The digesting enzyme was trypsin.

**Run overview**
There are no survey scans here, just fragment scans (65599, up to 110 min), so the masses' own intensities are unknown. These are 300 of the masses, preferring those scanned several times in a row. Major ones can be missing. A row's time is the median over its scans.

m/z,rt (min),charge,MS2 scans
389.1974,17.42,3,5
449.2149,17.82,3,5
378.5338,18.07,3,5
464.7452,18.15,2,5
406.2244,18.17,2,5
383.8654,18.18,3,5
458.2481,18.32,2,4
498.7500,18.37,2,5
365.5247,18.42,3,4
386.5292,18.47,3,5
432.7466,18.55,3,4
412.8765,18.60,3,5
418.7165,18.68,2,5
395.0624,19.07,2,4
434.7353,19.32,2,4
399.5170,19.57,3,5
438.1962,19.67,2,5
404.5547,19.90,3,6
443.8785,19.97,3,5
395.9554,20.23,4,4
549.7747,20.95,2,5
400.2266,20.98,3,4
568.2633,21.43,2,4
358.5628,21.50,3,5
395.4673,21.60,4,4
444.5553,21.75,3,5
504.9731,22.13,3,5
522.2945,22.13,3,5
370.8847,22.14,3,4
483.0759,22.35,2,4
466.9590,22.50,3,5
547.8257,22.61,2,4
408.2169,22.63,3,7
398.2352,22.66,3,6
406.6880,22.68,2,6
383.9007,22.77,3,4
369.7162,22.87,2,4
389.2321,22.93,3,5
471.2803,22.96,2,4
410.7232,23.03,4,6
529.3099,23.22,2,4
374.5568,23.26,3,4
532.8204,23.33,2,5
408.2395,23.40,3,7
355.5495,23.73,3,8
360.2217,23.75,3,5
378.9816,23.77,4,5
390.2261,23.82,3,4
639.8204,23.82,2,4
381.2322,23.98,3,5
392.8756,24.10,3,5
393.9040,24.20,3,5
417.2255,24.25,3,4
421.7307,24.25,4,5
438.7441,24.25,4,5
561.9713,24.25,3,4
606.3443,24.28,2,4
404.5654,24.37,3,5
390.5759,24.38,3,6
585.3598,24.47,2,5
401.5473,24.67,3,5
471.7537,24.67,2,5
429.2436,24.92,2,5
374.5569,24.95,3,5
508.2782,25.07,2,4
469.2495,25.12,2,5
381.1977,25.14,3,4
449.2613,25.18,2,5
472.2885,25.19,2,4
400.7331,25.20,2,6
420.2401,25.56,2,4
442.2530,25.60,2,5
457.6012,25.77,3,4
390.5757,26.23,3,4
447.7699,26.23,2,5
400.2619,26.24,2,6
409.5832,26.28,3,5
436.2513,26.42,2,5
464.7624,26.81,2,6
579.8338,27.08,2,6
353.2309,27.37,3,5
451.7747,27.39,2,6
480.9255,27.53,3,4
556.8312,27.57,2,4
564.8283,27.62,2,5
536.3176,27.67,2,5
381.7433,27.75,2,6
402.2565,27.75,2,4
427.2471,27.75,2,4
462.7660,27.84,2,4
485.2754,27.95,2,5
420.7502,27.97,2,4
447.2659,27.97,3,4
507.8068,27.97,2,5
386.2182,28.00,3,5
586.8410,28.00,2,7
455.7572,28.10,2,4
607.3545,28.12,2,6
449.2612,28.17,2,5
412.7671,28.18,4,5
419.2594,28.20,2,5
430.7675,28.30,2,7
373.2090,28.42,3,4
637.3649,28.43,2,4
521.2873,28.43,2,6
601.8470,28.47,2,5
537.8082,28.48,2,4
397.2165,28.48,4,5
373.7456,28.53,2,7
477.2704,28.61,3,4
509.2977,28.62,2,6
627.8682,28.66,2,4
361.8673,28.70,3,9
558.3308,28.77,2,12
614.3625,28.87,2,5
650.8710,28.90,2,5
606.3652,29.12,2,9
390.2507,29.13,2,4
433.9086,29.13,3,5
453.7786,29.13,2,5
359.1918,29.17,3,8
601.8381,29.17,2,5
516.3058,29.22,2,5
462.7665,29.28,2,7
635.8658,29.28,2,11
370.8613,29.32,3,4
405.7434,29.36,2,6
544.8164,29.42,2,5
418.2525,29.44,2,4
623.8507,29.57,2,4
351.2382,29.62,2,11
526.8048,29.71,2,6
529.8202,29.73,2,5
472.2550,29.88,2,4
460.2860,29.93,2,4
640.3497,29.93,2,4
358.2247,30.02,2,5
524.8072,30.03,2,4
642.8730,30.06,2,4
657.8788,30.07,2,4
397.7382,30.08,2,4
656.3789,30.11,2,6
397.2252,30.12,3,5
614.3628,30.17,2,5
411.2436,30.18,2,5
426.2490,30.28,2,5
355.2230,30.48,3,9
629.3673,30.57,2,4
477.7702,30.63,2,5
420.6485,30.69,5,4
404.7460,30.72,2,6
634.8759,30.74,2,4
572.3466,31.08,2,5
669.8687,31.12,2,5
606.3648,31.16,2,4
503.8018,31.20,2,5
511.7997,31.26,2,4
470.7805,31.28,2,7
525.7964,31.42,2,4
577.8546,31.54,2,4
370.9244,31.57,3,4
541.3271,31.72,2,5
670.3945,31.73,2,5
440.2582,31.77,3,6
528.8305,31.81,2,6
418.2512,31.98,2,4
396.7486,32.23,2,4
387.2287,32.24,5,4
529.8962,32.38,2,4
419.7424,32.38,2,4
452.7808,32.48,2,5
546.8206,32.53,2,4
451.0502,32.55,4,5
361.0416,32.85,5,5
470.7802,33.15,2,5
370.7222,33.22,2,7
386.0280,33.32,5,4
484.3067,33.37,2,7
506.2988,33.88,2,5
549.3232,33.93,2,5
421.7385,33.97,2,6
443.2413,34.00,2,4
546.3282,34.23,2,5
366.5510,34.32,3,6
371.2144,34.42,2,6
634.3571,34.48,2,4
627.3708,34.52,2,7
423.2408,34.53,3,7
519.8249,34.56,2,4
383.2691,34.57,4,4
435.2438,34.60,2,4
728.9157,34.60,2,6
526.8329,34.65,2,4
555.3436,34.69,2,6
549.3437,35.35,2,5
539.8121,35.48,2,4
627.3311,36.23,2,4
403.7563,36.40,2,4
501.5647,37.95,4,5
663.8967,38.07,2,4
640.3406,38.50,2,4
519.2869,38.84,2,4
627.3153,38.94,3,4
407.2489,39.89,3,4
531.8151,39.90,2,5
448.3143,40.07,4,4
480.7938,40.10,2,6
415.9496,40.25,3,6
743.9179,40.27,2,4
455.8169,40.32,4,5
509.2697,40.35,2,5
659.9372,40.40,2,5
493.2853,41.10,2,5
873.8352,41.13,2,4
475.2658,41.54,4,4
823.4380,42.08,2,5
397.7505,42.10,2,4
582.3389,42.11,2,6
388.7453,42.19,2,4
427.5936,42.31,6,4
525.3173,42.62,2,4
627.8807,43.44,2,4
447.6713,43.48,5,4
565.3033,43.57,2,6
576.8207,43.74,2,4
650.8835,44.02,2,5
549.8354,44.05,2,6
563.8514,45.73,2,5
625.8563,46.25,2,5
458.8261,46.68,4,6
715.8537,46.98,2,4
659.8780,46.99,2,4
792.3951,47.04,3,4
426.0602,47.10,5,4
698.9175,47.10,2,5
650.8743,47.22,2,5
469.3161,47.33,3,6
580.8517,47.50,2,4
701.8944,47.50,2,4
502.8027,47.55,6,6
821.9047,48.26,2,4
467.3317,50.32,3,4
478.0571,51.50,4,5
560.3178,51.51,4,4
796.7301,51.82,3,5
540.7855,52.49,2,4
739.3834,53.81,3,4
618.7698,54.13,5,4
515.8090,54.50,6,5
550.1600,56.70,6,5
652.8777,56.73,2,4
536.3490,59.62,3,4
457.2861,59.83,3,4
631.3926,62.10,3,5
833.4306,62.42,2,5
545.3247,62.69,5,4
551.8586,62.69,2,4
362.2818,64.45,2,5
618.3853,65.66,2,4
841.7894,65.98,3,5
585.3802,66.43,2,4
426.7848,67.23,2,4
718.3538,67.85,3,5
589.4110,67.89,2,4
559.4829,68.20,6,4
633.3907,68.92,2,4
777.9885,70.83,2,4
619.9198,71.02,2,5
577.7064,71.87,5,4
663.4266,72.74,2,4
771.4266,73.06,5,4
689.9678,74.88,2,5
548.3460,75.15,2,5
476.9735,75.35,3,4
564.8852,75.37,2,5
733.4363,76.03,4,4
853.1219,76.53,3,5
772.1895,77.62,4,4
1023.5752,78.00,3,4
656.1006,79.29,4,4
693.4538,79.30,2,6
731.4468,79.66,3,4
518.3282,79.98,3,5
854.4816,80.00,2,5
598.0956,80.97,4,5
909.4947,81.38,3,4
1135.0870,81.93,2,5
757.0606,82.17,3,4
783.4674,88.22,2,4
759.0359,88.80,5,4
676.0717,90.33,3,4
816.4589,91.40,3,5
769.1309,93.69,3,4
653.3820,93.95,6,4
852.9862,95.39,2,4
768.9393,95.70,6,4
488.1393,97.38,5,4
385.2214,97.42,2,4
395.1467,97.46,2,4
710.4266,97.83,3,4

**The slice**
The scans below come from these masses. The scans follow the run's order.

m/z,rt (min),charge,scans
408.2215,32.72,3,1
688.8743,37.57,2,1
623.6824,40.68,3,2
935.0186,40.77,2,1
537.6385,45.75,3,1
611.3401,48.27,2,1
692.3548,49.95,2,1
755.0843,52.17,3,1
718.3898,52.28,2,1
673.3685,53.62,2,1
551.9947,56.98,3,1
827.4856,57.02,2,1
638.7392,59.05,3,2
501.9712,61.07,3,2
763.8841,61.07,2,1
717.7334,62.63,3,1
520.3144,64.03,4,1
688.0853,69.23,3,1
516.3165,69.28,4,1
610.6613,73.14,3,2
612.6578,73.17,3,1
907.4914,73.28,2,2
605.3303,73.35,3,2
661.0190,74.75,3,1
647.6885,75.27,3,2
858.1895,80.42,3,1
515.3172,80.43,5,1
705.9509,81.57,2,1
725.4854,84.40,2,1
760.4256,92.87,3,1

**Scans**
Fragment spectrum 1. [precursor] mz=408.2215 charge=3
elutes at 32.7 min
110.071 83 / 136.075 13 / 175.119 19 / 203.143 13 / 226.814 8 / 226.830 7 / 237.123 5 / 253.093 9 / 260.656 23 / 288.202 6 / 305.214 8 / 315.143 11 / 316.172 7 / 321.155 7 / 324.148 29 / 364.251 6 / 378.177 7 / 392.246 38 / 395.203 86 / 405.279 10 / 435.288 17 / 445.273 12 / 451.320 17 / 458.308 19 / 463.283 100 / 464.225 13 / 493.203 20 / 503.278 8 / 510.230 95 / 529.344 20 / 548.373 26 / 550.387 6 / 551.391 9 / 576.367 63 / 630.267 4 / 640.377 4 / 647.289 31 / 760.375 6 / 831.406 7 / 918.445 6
Proposed peptides:
1. (tmtpro)-SALHN(deam)GYR (prob. 0.99)
Fragment matches: 110.071 immonium H, 136.075 immonium Y, 175.119 y1, 253.093 internal HN(deam), 305.214 intact tag, 321.155 y2-NH3, 324.148 y5 2+, 364.251 a1, 378.177 y3-NH3, 392.246 b1, 395.203 y3, 435.288 a2, 445.273 b2-H2O, 463.283 b2, 493.203 y4-NH3, 510.230 y4, 548.373 a3, 576.367 b3, 630.267 y5-NH3, 647.289 y5, 760.375 y6, 831.406 y7

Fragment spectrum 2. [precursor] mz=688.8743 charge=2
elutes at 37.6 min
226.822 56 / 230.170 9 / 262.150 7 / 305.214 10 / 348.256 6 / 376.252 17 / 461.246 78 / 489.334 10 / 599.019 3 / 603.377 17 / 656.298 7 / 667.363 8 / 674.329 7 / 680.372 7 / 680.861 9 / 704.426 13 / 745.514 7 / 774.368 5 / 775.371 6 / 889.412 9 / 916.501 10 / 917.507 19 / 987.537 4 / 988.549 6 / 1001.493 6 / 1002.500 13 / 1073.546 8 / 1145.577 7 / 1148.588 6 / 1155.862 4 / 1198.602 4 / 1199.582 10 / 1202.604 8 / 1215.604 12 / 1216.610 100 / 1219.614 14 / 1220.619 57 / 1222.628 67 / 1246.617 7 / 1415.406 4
Proposed peptides:
1. (tmtpro)-ALNTPDAQSR (prob. 0.99)
Fragment matches: 262.150 y2, 305.214 intact tag, 348.256 a1, 376.252 b1, 461.246 y4, 489.334 b2, 603.377 b3, 656.298 y6-NH3, 680.372 parent-NH3 2+, 704.426 b4, 774.368 y7, 916.501 b6, 987.537 b7, 1001.493 y9

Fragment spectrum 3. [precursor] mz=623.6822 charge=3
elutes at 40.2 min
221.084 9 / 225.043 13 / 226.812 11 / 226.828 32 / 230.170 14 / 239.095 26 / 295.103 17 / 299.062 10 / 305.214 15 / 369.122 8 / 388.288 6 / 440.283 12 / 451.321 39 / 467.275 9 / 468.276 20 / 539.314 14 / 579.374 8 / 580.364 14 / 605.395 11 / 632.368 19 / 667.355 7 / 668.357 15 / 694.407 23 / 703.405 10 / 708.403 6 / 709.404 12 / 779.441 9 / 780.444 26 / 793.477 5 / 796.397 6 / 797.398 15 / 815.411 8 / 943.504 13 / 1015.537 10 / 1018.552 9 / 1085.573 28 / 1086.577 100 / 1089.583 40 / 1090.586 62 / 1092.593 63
Proposed peptides:
1. (tmtpro)-NGGVAGNTTVNQ(deam)K(tmtpro) (prob. 0.85)
2. (tmtpro)-NGGVAGNTTVN(deam)QK(tmtpro) (prob. 0.10)
Fragment matches, taking the likeliest candidate: 305.214 intact tag, 451.321 y1, 580.364 y2, 632.368 b4, 694.407 y3, 703.405 b5, 793.477 y4, 1092.593 y7-NH3

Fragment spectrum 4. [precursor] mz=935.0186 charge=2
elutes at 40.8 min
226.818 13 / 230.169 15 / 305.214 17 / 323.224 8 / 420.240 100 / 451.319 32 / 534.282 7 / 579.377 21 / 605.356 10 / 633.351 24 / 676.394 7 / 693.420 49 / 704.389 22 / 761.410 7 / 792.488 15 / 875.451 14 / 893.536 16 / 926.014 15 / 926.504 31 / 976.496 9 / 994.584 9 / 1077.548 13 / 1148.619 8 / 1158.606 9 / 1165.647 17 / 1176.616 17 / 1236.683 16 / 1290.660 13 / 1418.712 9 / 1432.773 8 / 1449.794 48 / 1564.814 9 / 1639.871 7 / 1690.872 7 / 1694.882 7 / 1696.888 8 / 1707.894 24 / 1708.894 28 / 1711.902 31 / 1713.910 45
Proposed peptides:
1. (tmtpro)-N(deam)GGVAGNTTVNQK(tmtpro) (prob. 0.99)
Fragment matches: 305.214 intact tag, 420.240 b1, 451.319 y1, 534.282 b3, 579.377 y2, 605.356 a4, 633.351 b4, 676.394 y3-NH3, 693.420 y3, 704.389 b5, 761.410 b6, 792.488 y4, 875.451 b7, 893.536 y5, 926.014 parent-H2O 2+, 926.504 parent-NH3 2+, 976.496 b8, 994.584 y6, 1077.548 b9, 1148.619 y8-NH3, 1158.606 b10-H2O, 1165.647 y8, 1176.616 b10, 1236.683 y9, 1290.660 b11, 1418.712 b12, 1432.773 y12-NH3, 1449.794 y12

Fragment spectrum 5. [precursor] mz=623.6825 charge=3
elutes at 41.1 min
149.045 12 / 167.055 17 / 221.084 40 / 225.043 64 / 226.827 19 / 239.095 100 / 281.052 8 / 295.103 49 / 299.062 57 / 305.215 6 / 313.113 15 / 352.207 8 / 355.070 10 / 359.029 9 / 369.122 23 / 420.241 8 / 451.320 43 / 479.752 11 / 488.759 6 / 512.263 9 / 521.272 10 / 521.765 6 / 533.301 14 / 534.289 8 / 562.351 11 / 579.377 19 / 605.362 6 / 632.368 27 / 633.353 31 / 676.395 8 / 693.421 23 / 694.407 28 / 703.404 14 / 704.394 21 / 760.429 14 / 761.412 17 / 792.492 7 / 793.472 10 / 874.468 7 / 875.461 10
The same neutral mass as scan 4, at another charge and at about the same time. The peaks in common include scan 4's b4, b5, b6, b7, y1, y2, y3 and y4.
Proposed peptides:
1. (tmtpro)-N(deam)GGVAGNTTVNQK(tmtpro) (prob. 0.75)
2. (tmtpro)-NGGVAGN(deam)TTVNQK(tmtpro) (prob. 0.10)
Fragment matches, taking the likeliest candidate: 305.215 intact tag, 420.241 b1, 451.320 y1, 534.289 b3, 562.351 y2-NH3, 579.377 y2, 605.362 a4, 633.353 b4, 676.395 y3-NH3, 693.421 y3, 704.394 b5, 761.412 b6, 792.492 y4, 875.461 b7

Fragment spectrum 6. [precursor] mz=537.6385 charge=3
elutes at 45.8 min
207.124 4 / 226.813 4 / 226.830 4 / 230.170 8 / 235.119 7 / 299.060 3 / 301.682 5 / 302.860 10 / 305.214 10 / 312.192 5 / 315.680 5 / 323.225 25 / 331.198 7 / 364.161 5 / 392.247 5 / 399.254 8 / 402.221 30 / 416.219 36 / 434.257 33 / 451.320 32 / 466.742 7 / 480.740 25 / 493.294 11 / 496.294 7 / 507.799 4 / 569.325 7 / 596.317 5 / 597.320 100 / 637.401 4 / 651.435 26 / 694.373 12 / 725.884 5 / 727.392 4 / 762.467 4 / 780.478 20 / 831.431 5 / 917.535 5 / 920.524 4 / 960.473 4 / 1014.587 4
Proposed peptides:
1. (tmtpro)-EYPHEISK(tmtpro) (prob. 0.99)
Fragment matches: 207.124 internal PH-CO, 235.119 internal PH, 305.214 intact tag, 364.161 internal PHE, 416.219 b4 2+, 434.257 b1, 451.320 y1, 480.740 b5 2+, 507.799 y6 2+, 569.325 a2, 597.320 b2, 651.435 y3, 694.373 b3, 762.467 y4-H2O, 780.478 y4, 831.431 b4, 917.535 y5, 960.473 b5, 1014.587 y6

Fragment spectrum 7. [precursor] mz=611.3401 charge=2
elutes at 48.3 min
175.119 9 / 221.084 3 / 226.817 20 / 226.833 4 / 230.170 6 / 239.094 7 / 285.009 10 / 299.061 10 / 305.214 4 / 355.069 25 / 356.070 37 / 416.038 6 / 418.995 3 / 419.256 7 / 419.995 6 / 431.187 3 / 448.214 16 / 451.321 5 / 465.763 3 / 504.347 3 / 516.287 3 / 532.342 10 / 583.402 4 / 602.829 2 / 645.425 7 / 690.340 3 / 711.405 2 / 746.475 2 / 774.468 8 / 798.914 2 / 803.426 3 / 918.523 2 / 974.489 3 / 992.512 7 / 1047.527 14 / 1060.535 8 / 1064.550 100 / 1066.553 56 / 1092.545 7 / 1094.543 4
Proposed peptides:
1. (tmtpro)-NILQ(deam)SGER (prob. 0.99)
Fragment matches: 175.119 y1, 305.214 intact tag, 419.256 b1, 431.187 y4-NH3, 448.214 y4, 504.347 a2, 532.342 b2, 602.829 parent-NH3 2+, 645.425 b3, 690.340 y6, 746.475 a4, 774.468 b4, 803.426 y7, 918.523 b6

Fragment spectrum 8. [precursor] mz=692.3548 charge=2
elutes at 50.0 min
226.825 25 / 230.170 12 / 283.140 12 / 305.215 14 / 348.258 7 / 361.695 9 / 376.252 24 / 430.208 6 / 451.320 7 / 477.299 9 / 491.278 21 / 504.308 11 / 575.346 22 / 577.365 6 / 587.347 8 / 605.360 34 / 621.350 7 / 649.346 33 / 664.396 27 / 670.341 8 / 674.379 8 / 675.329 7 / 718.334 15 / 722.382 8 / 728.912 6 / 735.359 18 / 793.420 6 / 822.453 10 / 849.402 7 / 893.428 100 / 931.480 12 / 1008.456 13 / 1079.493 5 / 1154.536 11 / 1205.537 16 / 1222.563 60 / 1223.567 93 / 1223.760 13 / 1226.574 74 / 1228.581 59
Proposed peptides:
1. (tmtpro)-ADGTPGQFMR (prob. 0.90)
Fragment matches: 283.140 internal PGQ, 305.215 intact tag, 348.258 a1, 376.252 b1, 430.208 internal PGQF, 491.278 b2, 621.350 a4, 649.346 b4, 718.334 y6-NH3, 735.359 y6, 893.428 y8, 931.480 b7, 1008.456 y9

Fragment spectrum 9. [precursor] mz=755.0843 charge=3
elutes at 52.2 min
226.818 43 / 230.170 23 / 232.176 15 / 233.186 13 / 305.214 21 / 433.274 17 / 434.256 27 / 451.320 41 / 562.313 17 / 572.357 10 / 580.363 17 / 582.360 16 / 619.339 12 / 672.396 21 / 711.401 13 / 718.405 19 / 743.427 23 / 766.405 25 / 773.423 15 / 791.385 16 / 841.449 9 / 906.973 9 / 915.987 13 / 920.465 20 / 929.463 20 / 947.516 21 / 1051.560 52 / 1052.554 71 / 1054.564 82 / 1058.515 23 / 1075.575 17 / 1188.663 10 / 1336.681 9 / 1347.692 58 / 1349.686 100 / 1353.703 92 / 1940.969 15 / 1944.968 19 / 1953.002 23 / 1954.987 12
Proposed peptides:
1. (tmtpro)-QGLDSDAEK(tmtpro)EMK(tmtpro) (prob. 0.99)
Fragment matches: 305.214 intact tag, 433.274 b1, 451.320 y1, 572.357 y4 2+, 582.360 y2, 672.396 y6 2+, 711.401 y3, 718.405 b4, 773.423 y8 2+, 841.449 b10 2+, 906.973 b11 2+, 915.987 y11 2+, 920.465 b6
Probable co-eluting peptide: (tmtpro)-EQGFYEK(tmtpro) [z=2] - 562.313 b2, 580.363 y2, 619.339 b3, 743.427 y3, 766.405 b4, 929.463 b5, 947.516 y5, 1058.515 b6, 1075.575 y6

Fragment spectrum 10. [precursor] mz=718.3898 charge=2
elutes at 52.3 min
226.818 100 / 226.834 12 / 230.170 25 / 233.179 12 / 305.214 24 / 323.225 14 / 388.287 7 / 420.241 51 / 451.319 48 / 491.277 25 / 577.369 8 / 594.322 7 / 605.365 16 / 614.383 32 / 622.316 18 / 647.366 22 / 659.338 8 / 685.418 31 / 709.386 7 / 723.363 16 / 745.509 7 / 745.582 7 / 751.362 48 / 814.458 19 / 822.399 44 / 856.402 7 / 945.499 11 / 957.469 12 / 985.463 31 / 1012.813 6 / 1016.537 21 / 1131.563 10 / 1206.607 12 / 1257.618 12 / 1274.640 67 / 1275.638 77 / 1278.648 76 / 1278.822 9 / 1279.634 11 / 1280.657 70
Proposed peptides:
1. (tmtpro)-DAMEAYK(tmtpro) (prob. 0.99)
Fragment matches: 305.214 intact tag, 420.241 b1, 451.319 y1, 491.277 b2, 594.322 a3, 614.383 y2, 622.316 b3, 685.418 y3, 709.386 parent-H2O 2+, 723.363 a4, 751.362 b4, 814.458 y4, 822.399 b5, 945.499 y5, 957.469 a6, 985.463 b6, 1016.537 y6

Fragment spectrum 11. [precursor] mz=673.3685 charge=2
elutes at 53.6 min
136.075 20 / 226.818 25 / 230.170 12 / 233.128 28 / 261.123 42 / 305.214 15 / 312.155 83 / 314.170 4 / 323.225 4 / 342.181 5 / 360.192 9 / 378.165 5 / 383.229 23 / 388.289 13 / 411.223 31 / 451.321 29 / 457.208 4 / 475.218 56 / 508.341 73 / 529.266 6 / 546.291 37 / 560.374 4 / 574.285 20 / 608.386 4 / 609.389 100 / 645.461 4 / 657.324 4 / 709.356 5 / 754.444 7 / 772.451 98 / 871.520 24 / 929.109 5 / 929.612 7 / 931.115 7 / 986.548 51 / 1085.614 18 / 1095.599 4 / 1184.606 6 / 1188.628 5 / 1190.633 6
Proposed peptides:
1. YPVDVYTGK(tmtpro) (prob. 0.99)
Fragment matches: 136.075 immonium Y, 233.128 a2, 261.123 b2, 305.214 intact tag, 312.155 internal PVD, 314.170 internal VDV, 342.181 b3-H2O, 360.192 b3, 378.165 internal DVY, 411.223 internal PVDV, 451.321 y1, 457.208 b4-H2O, 475.218 b4, 508.341 y2, 546.291 a5, 574.285 b5, 609.389 y3, 754.444 y4-H2O, 772.451 y4, 871.520 y5, 986.548 y6, 1085.614 y7

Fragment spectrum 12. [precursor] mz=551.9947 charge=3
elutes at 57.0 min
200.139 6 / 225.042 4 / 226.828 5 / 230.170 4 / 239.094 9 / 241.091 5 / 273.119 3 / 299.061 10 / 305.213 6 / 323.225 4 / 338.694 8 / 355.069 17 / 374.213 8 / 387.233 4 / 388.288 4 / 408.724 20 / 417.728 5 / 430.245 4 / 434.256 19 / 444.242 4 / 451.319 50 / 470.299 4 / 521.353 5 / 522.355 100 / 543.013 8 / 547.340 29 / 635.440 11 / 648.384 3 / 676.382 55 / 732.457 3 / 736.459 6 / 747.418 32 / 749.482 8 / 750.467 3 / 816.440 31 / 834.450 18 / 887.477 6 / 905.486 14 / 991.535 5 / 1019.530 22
Proposed peptides:
1. (tmtpro)-ELEASANIAK(tmtpro) (prob. 0.99)
Fragment matches: 273.119 internal SAN, 305.213 intact tag, 434.256 b1, 451.319 y1, 522.355 y2, 547.340 b2, 635.440 y3, 648.384 a3, 676.382 b3, 732.457 y4-NH3, 747.418 b4, 749.482 y4, 816.440 b5-H2O, 834.450 b5, 887.477 b6-H2O, 905.486 b6, 991.535 a7, 1019.530 b7

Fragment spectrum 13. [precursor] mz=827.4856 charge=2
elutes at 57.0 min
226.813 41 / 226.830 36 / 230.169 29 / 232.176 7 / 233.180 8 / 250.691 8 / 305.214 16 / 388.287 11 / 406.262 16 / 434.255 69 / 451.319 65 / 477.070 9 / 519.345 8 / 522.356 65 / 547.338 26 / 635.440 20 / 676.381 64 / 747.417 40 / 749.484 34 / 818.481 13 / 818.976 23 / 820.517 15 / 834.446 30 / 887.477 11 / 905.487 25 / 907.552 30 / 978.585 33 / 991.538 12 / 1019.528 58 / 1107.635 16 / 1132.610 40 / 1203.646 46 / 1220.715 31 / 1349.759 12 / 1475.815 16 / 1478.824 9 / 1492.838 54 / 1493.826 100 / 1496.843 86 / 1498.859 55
The same neutral mass as scan 12, in a different charge state and at about the same time. Recurring here: scan 12's b4, b5, b6, b7, y1, y2, y3 and y4.
Proposed peptides:
1. (tmtpro)-ELEASANIAK(tmtpro) (prob. 0.99)
Fragment matches: 305.214 intact tag, 406.262 a1, 434.255 b1, 451.319 y1, 519.345 a2, 522.356 y2, 547.338 b2, 635.440 y3, 676.381 b3, 747.417 b4, 749.484 y4, 818.481 parent-H2O 2+, 818.976 parent-NH3 2+, 820.517 y5, 834.446 b5, 887.477 b6-H2O, 905.487 b6, 907.552 y6, 978.585 y7, 991.538 a7, 1019.528 b7, 1107.635 y8, 1132.610 b8, 1203.646 b9, 1220.715 y9

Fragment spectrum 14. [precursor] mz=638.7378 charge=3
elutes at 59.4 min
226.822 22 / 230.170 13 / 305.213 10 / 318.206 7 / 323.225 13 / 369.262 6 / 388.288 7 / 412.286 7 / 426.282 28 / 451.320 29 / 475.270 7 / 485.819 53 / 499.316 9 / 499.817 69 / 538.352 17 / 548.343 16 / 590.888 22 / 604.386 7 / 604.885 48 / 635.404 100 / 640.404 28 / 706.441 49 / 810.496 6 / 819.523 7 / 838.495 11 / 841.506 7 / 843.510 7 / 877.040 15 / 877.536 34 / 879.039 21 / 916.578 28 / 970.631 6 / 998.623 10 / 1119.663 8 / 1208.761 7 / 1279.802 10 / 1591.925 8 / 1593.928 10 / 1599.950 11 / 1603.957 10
Proposed peptides:
1. (tmtpro)-K(tmtpro)NFPIAPSK(tmtpro) (prob. 0.99)
Fragment matches: 305.213 intact tag, 318.206 y3 2+, 369.262 b1 2+, 426.282 b2 2+, 451.320 y1, 499.817 b3 2+, 538.352 y2, 548.343 b4 2+, 604.885 b5 2+, 635.404 y3, 640.404 b6 2+, 706.441 y4, 819.523 y5, 916.578 y6, 970.631 a3, 998.623 b3, 1208.761 b5, 1279.802 b6

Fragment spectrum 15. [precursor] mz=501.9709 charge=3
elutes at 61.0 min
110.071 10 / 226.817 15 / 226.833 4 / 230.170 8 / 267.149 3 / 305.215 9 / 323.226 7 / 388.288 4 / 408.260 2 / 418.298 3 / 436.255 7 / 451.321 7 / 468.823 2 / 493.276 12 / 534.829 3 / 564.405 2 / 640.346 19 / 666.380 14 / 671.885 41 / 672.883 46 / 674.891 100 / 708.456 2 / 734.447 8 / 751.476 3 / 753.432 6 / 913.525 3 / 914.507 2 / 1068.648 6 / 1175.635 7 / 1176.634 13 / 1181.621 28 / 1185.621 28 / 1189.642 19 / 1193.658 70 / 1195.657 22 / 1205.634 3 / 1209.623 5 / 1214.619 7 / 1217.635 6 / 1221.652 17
Proposed peptides:
1. (tmtpro)-MGFLSGK(tmtpro)R (prob. 0.90)
Fragment matches: 305.215 intact tag, 408.260 a1, 436.255 b1, 493.276 b2, 534.829 y7 2+, 640.346 b3, 734.447 y4-NH3, 751.476 y4, 753.432 b4, 1068.648 y7

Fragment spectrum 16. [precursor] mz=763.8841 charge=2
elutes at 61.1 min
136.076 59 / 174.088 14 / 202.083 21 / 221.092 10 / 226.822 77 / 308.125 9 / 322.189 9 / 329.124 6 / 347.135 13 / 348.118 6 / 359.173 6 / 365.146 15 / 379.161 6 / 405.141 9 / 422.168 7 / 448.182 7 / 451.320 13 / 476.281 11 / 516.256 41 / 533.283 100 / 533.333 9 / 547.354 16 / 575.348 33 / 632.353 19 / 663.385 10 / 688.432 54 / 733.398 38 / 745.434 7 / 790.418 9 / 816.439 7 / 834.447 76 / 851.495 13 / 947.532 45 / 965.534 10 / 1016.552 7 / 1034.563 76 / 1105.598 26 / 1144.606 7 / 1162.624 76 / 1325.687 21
Proposed peptides:
1. NSYGASLTTVPNFR (prob. 0.99)
Fragment matches: 136.076 immonium Y, 174.088 a2, 202.083 b2, 221.092 internal YG, 308.125 internal SYG, 322.189 y2, 347.135 b3-H2O, 348.118 b3-NH3, 359.173 internal PNF, 365.146 b3, 379.161 internal SYGA, 405.141 b4-NH3, 422.168 b4, 516.256 y4-NH3, 533.283 y4, 632.353 y5, 733.398 y6, 816.439 y7-H2O, 834.447 y7, 947.532 y8, 1016.552 y9-H2O, 1034.563 y9, 1105.598 y10, 1144.606 y11-H2O, 1162.624 y11, 1325.687 y12

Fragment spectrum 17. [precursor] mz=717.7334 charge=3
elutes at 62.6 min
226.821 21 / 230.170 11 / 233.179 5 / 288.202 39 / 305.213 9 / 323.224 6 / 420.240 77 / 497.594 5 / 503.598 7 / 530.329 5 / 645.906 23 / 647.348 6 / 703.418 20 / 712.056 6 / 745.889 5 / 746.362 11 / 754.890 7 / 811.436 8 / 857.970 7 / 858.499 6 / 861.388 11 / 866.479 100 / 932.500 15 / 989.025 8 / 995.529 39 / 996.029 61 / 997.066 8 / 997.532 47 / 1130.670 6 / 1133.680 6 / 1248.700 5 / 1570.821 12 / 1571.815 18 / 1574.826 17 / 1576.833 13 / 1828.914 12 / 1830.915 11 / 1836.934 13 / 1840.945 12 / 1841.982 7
Proposed peptides:
1. (tmtpro)-DPNDDK(tmtpro)NTILEIR (prob. 0.99)
Fragment matches: 288.202 y2, 305.213 intact tag, 420.240 b1, 530.329 y4, 645.906 y8 2+, 647.348 b6 2+, 703.418 y9 2+, 712.056 parent-NH3 3+, 745.889 b8-H2O 2+, 746.362 b4, 754.890 b8 2+, 811.436 b9 2+, 857.970 y12-NH3 2+, 858.499 y7, 861.388 b5, 866.479 y12 2+, 932.500 b11 2+

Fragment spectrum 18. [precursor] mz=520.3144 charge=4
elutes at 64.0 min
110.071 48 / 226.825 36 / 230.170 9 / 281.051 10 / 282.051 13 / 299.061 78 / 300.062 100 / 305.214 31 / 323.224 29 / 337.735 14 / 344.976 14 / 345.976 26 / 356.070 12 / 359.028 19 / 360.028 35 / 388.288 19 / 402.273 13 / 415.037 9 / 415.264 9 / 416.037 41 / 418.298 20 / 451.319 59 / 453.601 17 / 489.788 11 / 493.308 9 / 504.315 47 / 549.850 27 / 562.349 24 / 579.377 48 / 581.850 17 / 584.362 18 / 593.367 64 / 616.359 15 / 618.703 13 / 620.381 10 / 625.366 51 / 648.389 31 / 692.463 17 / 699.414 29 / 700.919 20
Proposed peptides:
1. (tmtpro)-RLGLSM(ox)ALSHLQK(tmtpro) (prob. 0.98)
Fragment matches: 110.071 immonium H, 305.214 intact tag, 415.264 y4 2+, 451.319 y1, 489.788 b6 2+, 504.315 parent-CH4SO 4+, 562.349 y2-NH3, 579.377 y2, 581.850 b8 2+, 616.359 b9-H2O 2+, 625.366 b9 2+, 692.463 y3

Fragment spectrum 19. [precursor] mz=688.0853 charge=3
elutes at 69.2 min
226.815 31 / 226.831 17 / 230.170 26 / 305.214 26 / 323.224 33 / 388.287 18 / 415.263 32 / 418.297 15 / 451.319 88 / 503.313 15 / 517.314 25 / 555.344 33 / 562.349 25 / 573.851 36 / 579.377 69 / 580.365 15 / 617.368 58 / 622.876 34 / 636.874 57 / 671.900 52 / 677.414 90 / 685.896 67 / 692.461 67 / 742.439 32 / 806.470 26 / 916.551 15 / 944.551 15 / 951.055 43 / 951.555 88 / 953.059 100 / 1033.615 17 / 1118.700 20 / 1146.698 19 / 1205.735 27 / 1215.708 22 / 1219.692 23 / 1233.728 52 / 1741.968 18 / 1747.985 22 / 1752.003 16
Against scan 18, the neutral mass is about 15.99 Da lighter. Recurring here: that scan's y1, y2, y3 and y4 2+. Shifted by that mass, divided by the ion's charge: that scan's b8 2+ to 573.851, b9 2+ to 617.368.
Proposed peptides:
1. (tmtpro)-RLGLSMALSHLQK(tmtpro) (prob. 0.99)
Fragment matches: 305.214 intact tag, 415.263 y4 2+, 451.319 y1, 517.314 b7 2+, 562.349 y2-NH3, 573.851 b8 2+, 579.377 y2, 617.368 b9 2+, 685.896 b10 2+, 692.461 y3, 742.439 b11 2+, 806.470 b12 2+, 916.551 y5, 1033.615 b7, 1118.700 a8, 1146.698 b8, 1205.735 a9, 1215.708 b9-H2O, 1233.728 b9

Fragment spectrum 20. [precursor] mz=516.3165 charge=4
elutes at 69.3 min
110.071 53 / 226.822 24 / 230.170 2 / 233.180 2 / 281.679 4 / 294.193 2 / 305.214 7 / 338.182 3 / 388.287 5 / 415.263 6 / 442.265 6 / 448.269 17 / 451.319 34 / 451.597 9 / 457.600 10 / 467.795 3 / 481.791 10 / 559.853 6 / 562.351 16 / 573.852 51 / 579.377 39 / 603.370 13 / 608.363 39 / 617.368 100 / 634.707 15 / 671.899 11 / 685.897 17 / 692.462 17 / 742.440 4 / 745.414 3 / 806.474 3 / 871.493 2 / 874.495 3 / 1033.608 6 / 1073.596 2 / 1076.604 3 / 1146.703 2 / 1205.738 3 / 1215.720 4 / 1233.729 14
The same neutral mass as scan 19, at another charge and at about the same time. Shared peaks include that scan's b9 2+, b10 2+, b11 2+, b12 2+, y1, y2, y3 and y4 2+.
Proposed peptides:
1. (tmtpro)-RLGLSMALSHLQK(tmtpro) (prob. 0.99)
Fragment matches: 110.071 immonium H, 281.679 y2-NH3 2+, 305.214 intact tag, 338.182 internal LSH, 415.263 y4 2+, 451.319 y1, 457.600 b10 3+, 481.791 b6 2+, 562.351 y2-NH3, 573.852 b8 2+, 579.377 y2, 608.363 b9-H2O 2+, 617.368 b9 2+, 685.897 b10 2+, 692.462 y3, 742.440 b11 2+, 806.474 b12 2+, 1033.608 b7, 1146.703 b8, 1205.738 a9, 1215.720 b9-H2O, 1233.729 b9

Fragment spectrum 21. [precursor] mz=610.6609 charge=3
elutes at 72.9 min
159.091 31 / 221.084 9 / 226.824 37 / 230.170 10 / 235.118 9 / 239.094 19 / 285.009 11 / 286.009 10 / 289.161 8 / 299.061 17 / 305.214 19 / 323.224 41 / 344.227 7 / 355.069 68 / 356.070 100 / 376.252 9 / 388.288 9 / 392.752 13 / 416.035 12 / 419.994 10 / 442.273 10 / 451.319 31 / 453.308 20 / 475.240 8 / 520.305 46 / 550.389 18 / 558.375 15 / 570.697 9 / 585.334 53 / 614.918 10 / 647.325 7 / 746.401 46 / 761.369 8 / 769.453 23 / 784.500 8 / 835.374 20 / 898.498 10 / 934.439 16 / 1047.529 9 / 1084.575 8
Proposed peptides: unassigned

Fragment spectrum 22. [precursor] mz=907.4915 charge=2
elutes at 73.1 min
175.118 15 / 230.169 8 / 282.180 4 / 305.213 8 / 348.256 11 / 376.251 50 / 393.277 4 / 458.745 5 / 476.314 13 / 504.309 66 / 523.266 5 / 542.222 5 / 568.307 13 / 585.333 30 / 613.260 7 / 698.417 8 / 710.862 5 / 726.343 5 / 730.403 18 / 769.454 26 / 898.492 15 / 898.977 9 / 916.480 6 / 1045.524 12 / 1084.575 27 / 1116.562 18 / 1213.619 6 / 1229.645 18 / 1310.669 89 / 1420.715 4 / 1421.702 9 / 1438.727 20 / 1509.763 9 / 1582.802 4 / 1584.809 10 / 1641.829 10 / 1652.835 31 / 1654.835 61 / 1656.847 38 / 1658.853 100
Proposed peptides:
1. (tmtpro)-AQPEWEALPAIER (prob. 0.99)
Fragment matches: 175.118 y1, 282.180 internal ALP, 305.213 intact tag, 348.256 a1, 376.251 b1, 476.314 a2, 504.309 b2, 542.222 internal PEWE, 568.307 y5-NH3, 585.333 y5, 613.260 internal PEWEA, 698.417 y6, 710.862 y12-H2O 2+, 726.343 internal PEWEAL, 730.403 b4, 769.454 y7, 898.492 y8, 898.977 parent-NH3 2+, 916.480 b5, 1045.524 b6, 1084.575 y9, 1116.562 b7, 1213.619 y10, 1229.645 b8, 1310.669 y11, 1420.715 y12-H2O, 1421.702 y12-NH3, 1438.727 y12

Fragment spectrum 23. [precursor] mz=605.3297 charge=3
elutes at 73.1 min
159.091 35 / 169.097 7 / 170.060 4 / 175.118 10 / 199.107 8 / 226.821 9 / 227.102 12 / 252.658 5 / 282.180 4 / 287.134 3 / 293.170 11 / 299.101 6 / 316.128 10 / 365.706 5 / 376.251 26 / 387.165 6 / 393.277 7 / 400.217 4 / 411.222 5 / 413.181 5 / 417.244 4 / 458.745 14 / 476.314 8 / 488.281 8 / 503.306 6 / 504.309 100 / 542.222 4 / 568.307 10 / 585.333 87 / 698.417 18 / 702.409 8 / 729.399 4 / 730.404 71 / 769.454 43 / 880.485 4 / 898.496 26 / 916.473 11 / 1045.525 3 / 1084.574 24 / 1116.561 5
Same neutral mass as scan 22, in a different charge state and at about the same time. The peaks in common include that scan's b6, b7, y1, y5, y6, y7, y8 and y9.
Proposed peptides:
1. (tmtpro)-AQPEWEALPAIER (prob. 0.99)
Fragment matches: 159.091 immonium W, 169.097 internal PA, 175.118 y1, 199.107 internal PE-CO, 227.102 internal PE, 282.180 internal ALP, 287.134 y2-NH3, 293.170 y5 2+, 316.128 internal EW, 376.251 b1, 387.165 internal WEA, 400.217 y3-NH3, 411.222 internal EALP, 413.181 internal PEW, 417.244 y3, 476.314 a2, 488.281 y4, 504.309 b2, 542.222 internal PEWE, 568.307 y5-NH3, 585.333 y5, 698.417 y6, 702.409 a4, 730.404 b4, 769.454 y7, 880.485 y8-H2O, 898.496 y8, 1045.525 b6, 1084.574 y9, 1116.561 b7

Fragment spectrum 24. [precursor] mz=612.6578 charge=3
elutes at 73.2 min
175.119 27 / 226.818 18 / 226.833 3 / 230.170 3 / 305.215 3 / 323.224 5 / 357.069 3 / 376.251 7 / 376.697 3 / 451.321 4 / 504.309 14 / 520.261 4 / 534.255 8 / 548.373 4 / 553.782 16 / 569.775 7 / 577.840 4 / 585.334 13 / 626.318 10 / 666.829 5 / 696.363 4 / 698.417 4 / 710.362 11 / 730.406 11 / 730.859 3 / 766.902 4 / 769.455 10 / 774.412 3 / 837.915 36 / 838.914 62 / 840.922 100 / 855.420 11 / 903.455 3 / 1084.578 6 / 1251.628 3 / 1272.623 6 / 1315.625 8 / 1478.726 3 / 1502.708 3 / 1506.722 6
Compared with scan 22, this peptide measures about 21.98 Da heavier. Recurring here: scan 22's b1, b2, b4, y1, y5, y6 and y7. Moved by the same mass: scan 22's b8 to 1251.628.
Proposed peptides:
1. (tmtpro)-AQPEWEALPAIER with a sodium ion in place of a proton (+21.982 Da) (unlocalised) (prob. 0.90)
Fragment matches: 175.119 y1, 305.215 intact tag, 376.251 b1, 504.309 b2, 553.782 y9 2+, 585.334 y5, 666.829 y11 2+, 698.417 y6, 730.406 b4, 730.859 y12 2+, 769.455 y7, 903.455 y8-NH3, 1251.628 b8, 1315.625 y11-NH3

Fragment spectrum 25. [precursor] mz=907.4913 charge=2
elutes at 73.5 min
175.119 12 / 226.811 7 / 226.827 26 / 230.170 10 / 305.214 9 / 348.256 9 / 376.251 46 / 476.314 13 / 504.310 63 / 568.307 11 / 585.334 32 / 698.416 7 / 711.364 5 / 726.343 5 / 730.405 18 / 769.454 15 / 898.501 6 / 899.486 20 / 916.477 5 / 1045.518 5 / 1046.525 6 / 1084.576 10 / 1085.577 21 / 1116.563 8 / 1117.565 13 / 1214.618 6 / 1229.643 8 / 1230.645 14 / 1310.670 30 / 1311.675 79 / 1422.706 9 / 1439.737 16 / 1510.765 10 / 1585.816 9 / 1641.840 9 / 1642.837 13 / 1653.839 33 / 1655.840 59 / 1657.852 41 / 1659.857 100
Same precursor as scan 22 and at about the same time. Recurring here: that scan's b8, y1, y5, y6, y7, y8, y9 and y11.
Proposed peptides:
1. (tmtpro)-AQPEWEALPAIER (prob. 0.99)
Fragment matches: 175.119 y1, 305.214 intact tag, 348.256 a1, 376.251 b1, 476.314 a2, 504.310 b2, 568.307 y5-NH3, 585.334 y5, 698.416 y6, 726.343 internal PEWEAL, 730.405 b4, 769.454 y7, 898.501 y8, 916.477 b5, 1045.518 b6, 1084.576 y9, 1116.563 b7, 1229.643 b8, 1310.670 y11

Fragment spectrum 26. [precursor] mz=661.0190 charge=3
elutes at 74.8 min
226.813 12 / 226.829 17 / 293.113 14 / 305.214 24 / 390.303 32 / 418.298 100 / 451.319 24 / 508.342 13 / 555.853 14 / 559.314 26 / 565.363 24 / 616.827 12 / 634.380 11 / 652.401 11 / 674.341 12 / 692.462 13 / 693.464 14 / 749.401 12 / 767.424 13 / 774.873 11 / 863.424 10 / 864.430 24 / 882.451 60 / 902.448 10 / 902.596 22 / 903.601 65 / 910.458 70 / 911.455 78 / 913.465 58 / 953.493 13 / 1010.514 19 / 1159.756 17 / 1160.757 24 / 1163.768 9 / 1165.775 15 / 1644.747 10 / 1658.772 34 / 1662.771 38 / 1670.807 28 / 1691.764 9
Proposed peptides:
1. (tmtpro)-LTDDDMTIIEGK(tmtpro) plus a sodium ion in place of a proton (+21.982 Da), site not determined (prob. 0.90)
Fragment matches: 305.214 intact tag, 390.303 a1, 418.298 b1, 451.319 y1, 508.342 y2, 559.314 y7 2+, 616.827 y8 2+, 634.380 b3, 674.341 y9 2+, 749.401 b4, 864.430 b5

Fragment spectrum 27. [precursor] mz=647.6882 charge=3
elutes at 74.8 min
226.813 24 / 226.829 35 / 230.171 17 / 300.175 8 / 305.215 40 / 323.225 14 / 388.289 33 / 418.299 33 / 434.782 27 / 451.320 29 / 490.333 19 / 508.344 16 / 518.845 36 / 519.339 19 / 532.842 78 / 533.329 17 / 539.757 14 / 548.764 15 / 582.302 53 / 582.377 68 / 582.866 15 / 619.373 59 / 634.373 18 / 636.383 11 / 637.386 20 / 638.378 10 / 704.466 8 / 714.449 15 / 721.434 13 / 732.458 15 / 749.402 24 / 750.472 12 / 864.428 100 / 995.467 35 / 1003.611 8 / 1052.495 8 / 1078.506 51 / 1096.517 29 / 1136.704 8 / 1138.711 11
Proposed peptides: unidentified

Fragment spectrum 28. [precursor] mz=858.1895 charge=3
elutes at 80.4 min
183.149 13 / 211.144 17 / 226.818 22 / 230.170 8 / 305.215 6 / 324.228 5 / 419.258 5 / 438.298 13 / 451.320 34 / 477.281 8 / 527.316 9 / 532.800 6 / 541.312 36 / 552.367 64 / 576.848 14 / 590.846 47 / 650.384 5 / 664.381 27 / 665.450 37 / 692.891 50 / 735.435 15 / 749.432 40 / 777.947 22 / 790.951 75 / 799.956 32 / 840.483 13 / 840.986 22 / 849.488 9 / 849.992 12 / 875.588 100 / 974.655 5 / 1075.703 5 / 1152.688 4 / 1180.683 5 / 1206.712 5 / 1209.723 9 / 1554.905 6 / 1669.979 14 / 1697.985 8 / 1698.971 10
Proposed peptides:
1. (tmtpro)-RLHQNQVFGLTVPLITK(tmtpro) (prob. 0.99)
Fragment matches: 183.149 internal PL-CO, 211.144 internal PL, 305.215 intact tag, 324.228 y3-H2O 2+, 438.298 y5 2+, 451.320 y1, 477.281 b5 2+, 532.800 b6-NH3 2+, 541.312 b6 2+, 552.367 y2, 590.846 b7 2+, 664.381 b8 2+, 665.450 y3, 692.891 b9 2+, 749.432 b10 2+, 790.951 b11-H2O 2+, 799.956 b11 2+, 840.483 b12-H2O 2+, 840.986 b12-H2O 2+ iso1, 849.488 b12 2+, 849.992 b12 2+ iso1, 875.588 y5, 974.655 y6, 1075.703 y7, 1152.688 a7, 1180.683 b7, 1669.979 a12, 1697.985 b12

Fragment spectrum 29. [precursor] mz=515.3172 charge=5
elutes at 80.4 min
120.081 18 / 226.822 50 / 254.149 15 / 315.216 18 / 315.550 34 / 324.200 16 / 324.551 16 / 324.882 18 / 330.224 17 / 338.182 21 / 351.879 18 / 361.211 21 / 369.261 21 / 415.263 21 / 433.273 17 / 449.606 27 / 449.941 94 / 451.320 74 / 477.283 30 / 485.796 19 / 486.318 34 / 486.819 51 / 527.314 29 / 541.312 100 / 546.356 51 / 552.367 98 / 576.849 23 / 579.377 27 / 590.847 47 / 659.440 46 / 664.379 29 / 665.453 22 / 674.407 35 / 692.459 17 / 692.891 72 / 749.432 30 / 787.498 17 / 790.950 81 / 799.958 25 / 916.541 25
Same neutral mass as scan 28, at another charge and at about the same time. Recurring here: scan 28's b7 2+, b8 2+, b9 2+, b10 2+, b11 2+, y1, y2 and y3.
Proposed peptides:
1. (tmtpro)-RLHQNQVFGLTVPLITK(tmtpro) (prob. 0.99)
Fragment matches: 120.081 immonium F, 361.211 b6 3+, 451.320 y1, 477.283 b5 2+, 541.312 b6 2+, 552.367 y2, 590.847 b7 2+, 664.379 b8 2+, 665.453 y3, 674.407 b15 3+, 692.891 b9 2+, 749.432 b10 2+, 790.950 b11-H2O 2+, 799.958 b11 2+

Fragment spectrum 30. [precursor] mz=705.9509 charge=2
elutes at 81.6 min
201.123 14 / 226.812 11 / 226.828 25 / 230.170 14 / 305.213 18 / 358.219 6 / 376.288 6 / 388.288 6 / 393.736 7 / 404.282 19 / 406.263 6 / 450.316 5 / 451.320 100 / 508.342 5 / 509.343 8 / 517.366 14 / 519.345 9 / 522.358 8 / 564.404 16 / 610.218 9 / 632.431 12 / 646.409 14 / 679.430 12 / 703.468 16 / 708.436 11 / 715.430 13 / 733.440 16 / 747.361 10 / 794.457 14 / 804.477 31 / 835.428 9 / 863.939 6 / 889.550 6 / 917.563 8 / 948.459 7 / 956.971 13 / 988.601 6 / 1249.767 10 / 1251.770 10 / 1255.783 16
Proposed peptides:
1. (tmtpro)-TLLAWAK(tmtpro) (prob. 0.99)
Fragment matches: 305.213 intact tag, 406.263 b1, 451.320 y1, 519.345 b2, 522.358 y2, 632.431 b3, 703.468 b4, 708.436 y3, 889.550 b5

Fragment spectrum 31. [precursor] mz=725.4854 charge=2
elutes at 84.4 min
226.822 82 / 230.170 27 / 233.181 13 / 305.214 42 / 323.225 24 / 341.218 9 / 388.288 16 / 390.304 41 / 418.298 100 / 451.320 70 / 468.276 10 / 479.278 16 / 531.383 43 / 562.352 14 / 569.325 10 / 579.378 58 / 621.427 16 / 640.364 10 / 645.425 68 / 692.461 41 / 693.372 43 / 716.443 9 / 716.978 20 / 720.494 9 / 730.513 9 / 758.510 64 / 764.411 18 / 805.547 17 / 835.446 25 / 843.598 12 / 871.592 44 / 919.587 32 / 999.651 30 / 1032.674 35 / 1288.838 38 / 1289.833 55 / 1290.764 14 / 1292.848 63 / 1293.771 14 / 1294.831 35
Proposed peptides:
1. (tmtpro)-ILNLIQK(tmtpro) (prob. 0.65)
2. (tmtpro)-LLNLIQK(tmtpro) (prob. 0.35)
Fragment matches, taking the likeliest candidate: 305.214 intact tag, 341.218 internal LNL, 390.304 a1, 418.298 b1, 451.320 y1, 531.383 b2, 562.352 y2-NH3, 579.378 y2, 645.425 b3, 692.461 y3, 716.978 parent-NH3 2+, 730.513 a4, 758.510 b4, 805.547 y4, 843.598 a5, 871.592 b5, 919.587 y5, 999.651 b6, 1032.674 y6

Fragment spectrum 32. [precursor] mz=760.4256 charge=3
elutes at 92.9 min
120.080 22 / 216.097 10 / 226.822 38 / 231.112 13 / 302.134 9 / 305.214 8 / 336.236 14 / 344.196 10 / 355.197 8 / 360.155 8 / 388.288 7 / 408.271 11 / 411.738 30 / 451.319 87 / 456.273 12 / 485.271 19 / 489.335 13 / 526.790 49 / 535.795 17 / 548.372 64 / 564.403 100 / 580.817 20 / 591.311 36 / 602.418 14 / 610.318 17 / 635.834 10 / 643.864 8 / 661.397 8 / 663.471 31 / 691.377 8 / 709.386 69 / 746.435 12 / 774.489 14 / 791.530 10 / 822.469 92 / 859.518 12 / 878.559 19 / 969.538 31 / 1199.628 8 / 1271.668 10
Proposed peptides:
1. (tmtpro)-MSSVLFTEAMSQVLK(tmtpro) (prob. 0.99)
Fragment matches: 120.080 immonium F, 216.097 internal SQ, 302.134 internal TEA, 305.214 intact tag, 451.319 y1, 564.403 y2, 610.318 b3, 663.471 y3, 691.377 b4-H2O, 709.386 b4, 791.530 y4, 822.469 b5, 878.559 y5, 969.538 b6, 1199.628 b8

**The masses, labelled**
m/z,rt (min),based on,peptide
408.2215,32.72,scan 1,(tmtpro)-SALHN(deam)GYR
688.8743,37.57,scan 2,(tmtpro)-ALNTPDAQSR
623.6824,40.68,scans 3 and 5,(tmtpro)-NGGVAGNTTVNQ(deam)K(tmtpro) (site uncertain)
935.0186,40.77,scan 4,(tmtpro)-N(deam)GGVAGNTTVNQK(tmtpro)
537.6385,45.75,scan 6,(tmtpro)-EYPHEISK(tmtpro)
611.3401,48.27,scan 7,(tmtpro)-NILQ(deam)SGER
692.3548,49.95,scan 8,(tmtpro)-ADGTPGQFMR
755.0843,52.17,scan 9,(tmtpro)-QGLDSDAEK(tmtpro)EMK(tmtpro)
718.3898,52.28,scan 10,(tmtpro)-DAMEAYK(tmtpro)
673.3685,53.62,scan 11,YPVDVYTGK(tmtpro)
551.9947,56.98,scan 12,(tmtpro)-ELEASANIAK(tmtpro)
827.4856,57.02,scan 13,(tmtpro)-ELEASANIAK(tmtpro)
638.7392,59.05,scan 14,(tmtpro)-K(tmtpro)NFPIAPSK(tmtpro)
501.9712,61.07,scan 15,(tmtpro)-MGFLSGK(tmtpro)R
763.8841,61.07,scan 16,NSYGASLTTVPNFR
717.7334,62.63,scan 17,(tmtpro)-DPNDDK(tmtpro)NTILEIR
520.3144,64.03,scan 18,(tmtpro)-RLGLSM(ox)ALSHLQK(tmtpro)
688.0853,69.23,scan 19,(tmtpro)-RLGLSMALSHLQK(tmtpro)
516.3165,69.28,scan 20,(tmtpro)-RLGLSMALSHLQK(tmtpro)
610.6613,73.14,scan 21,unlabelled
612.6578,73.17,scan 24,(tmtpro)-AQPEWEALPAIER with a sodium ion in place of a proton (+21.982 Da) (unlocalised)
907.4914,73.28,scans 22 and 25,(tmtpro)-AQPEWEALPAIER
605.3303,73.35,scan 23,(tmtpro)-AQPEWEALPAIER
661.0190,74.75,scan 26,(tmtpro)-LTDDDMTIIEGK(tmtpro) with a sodium ion in place of a proton (+21.982 Da); the site is not settled
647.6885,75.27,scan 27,unlabelled
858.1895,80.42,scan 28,(tmtpro)-RLHQNQVFGLTVPLITK(tmtpro)
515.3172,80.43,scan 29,(tmtpro)-RLHQNQVFGLTVPLITK(tmtpro)
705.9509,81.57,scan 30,(tmtpro)-TLLAWAK(tmtpro)
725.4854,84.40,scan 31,(tmtpro)-ILNLIQK(tmtpro) (I or L uncertain)
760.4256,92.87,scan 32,(tmtpro)-MSSVLFTEAMSQVLK(tmtpro)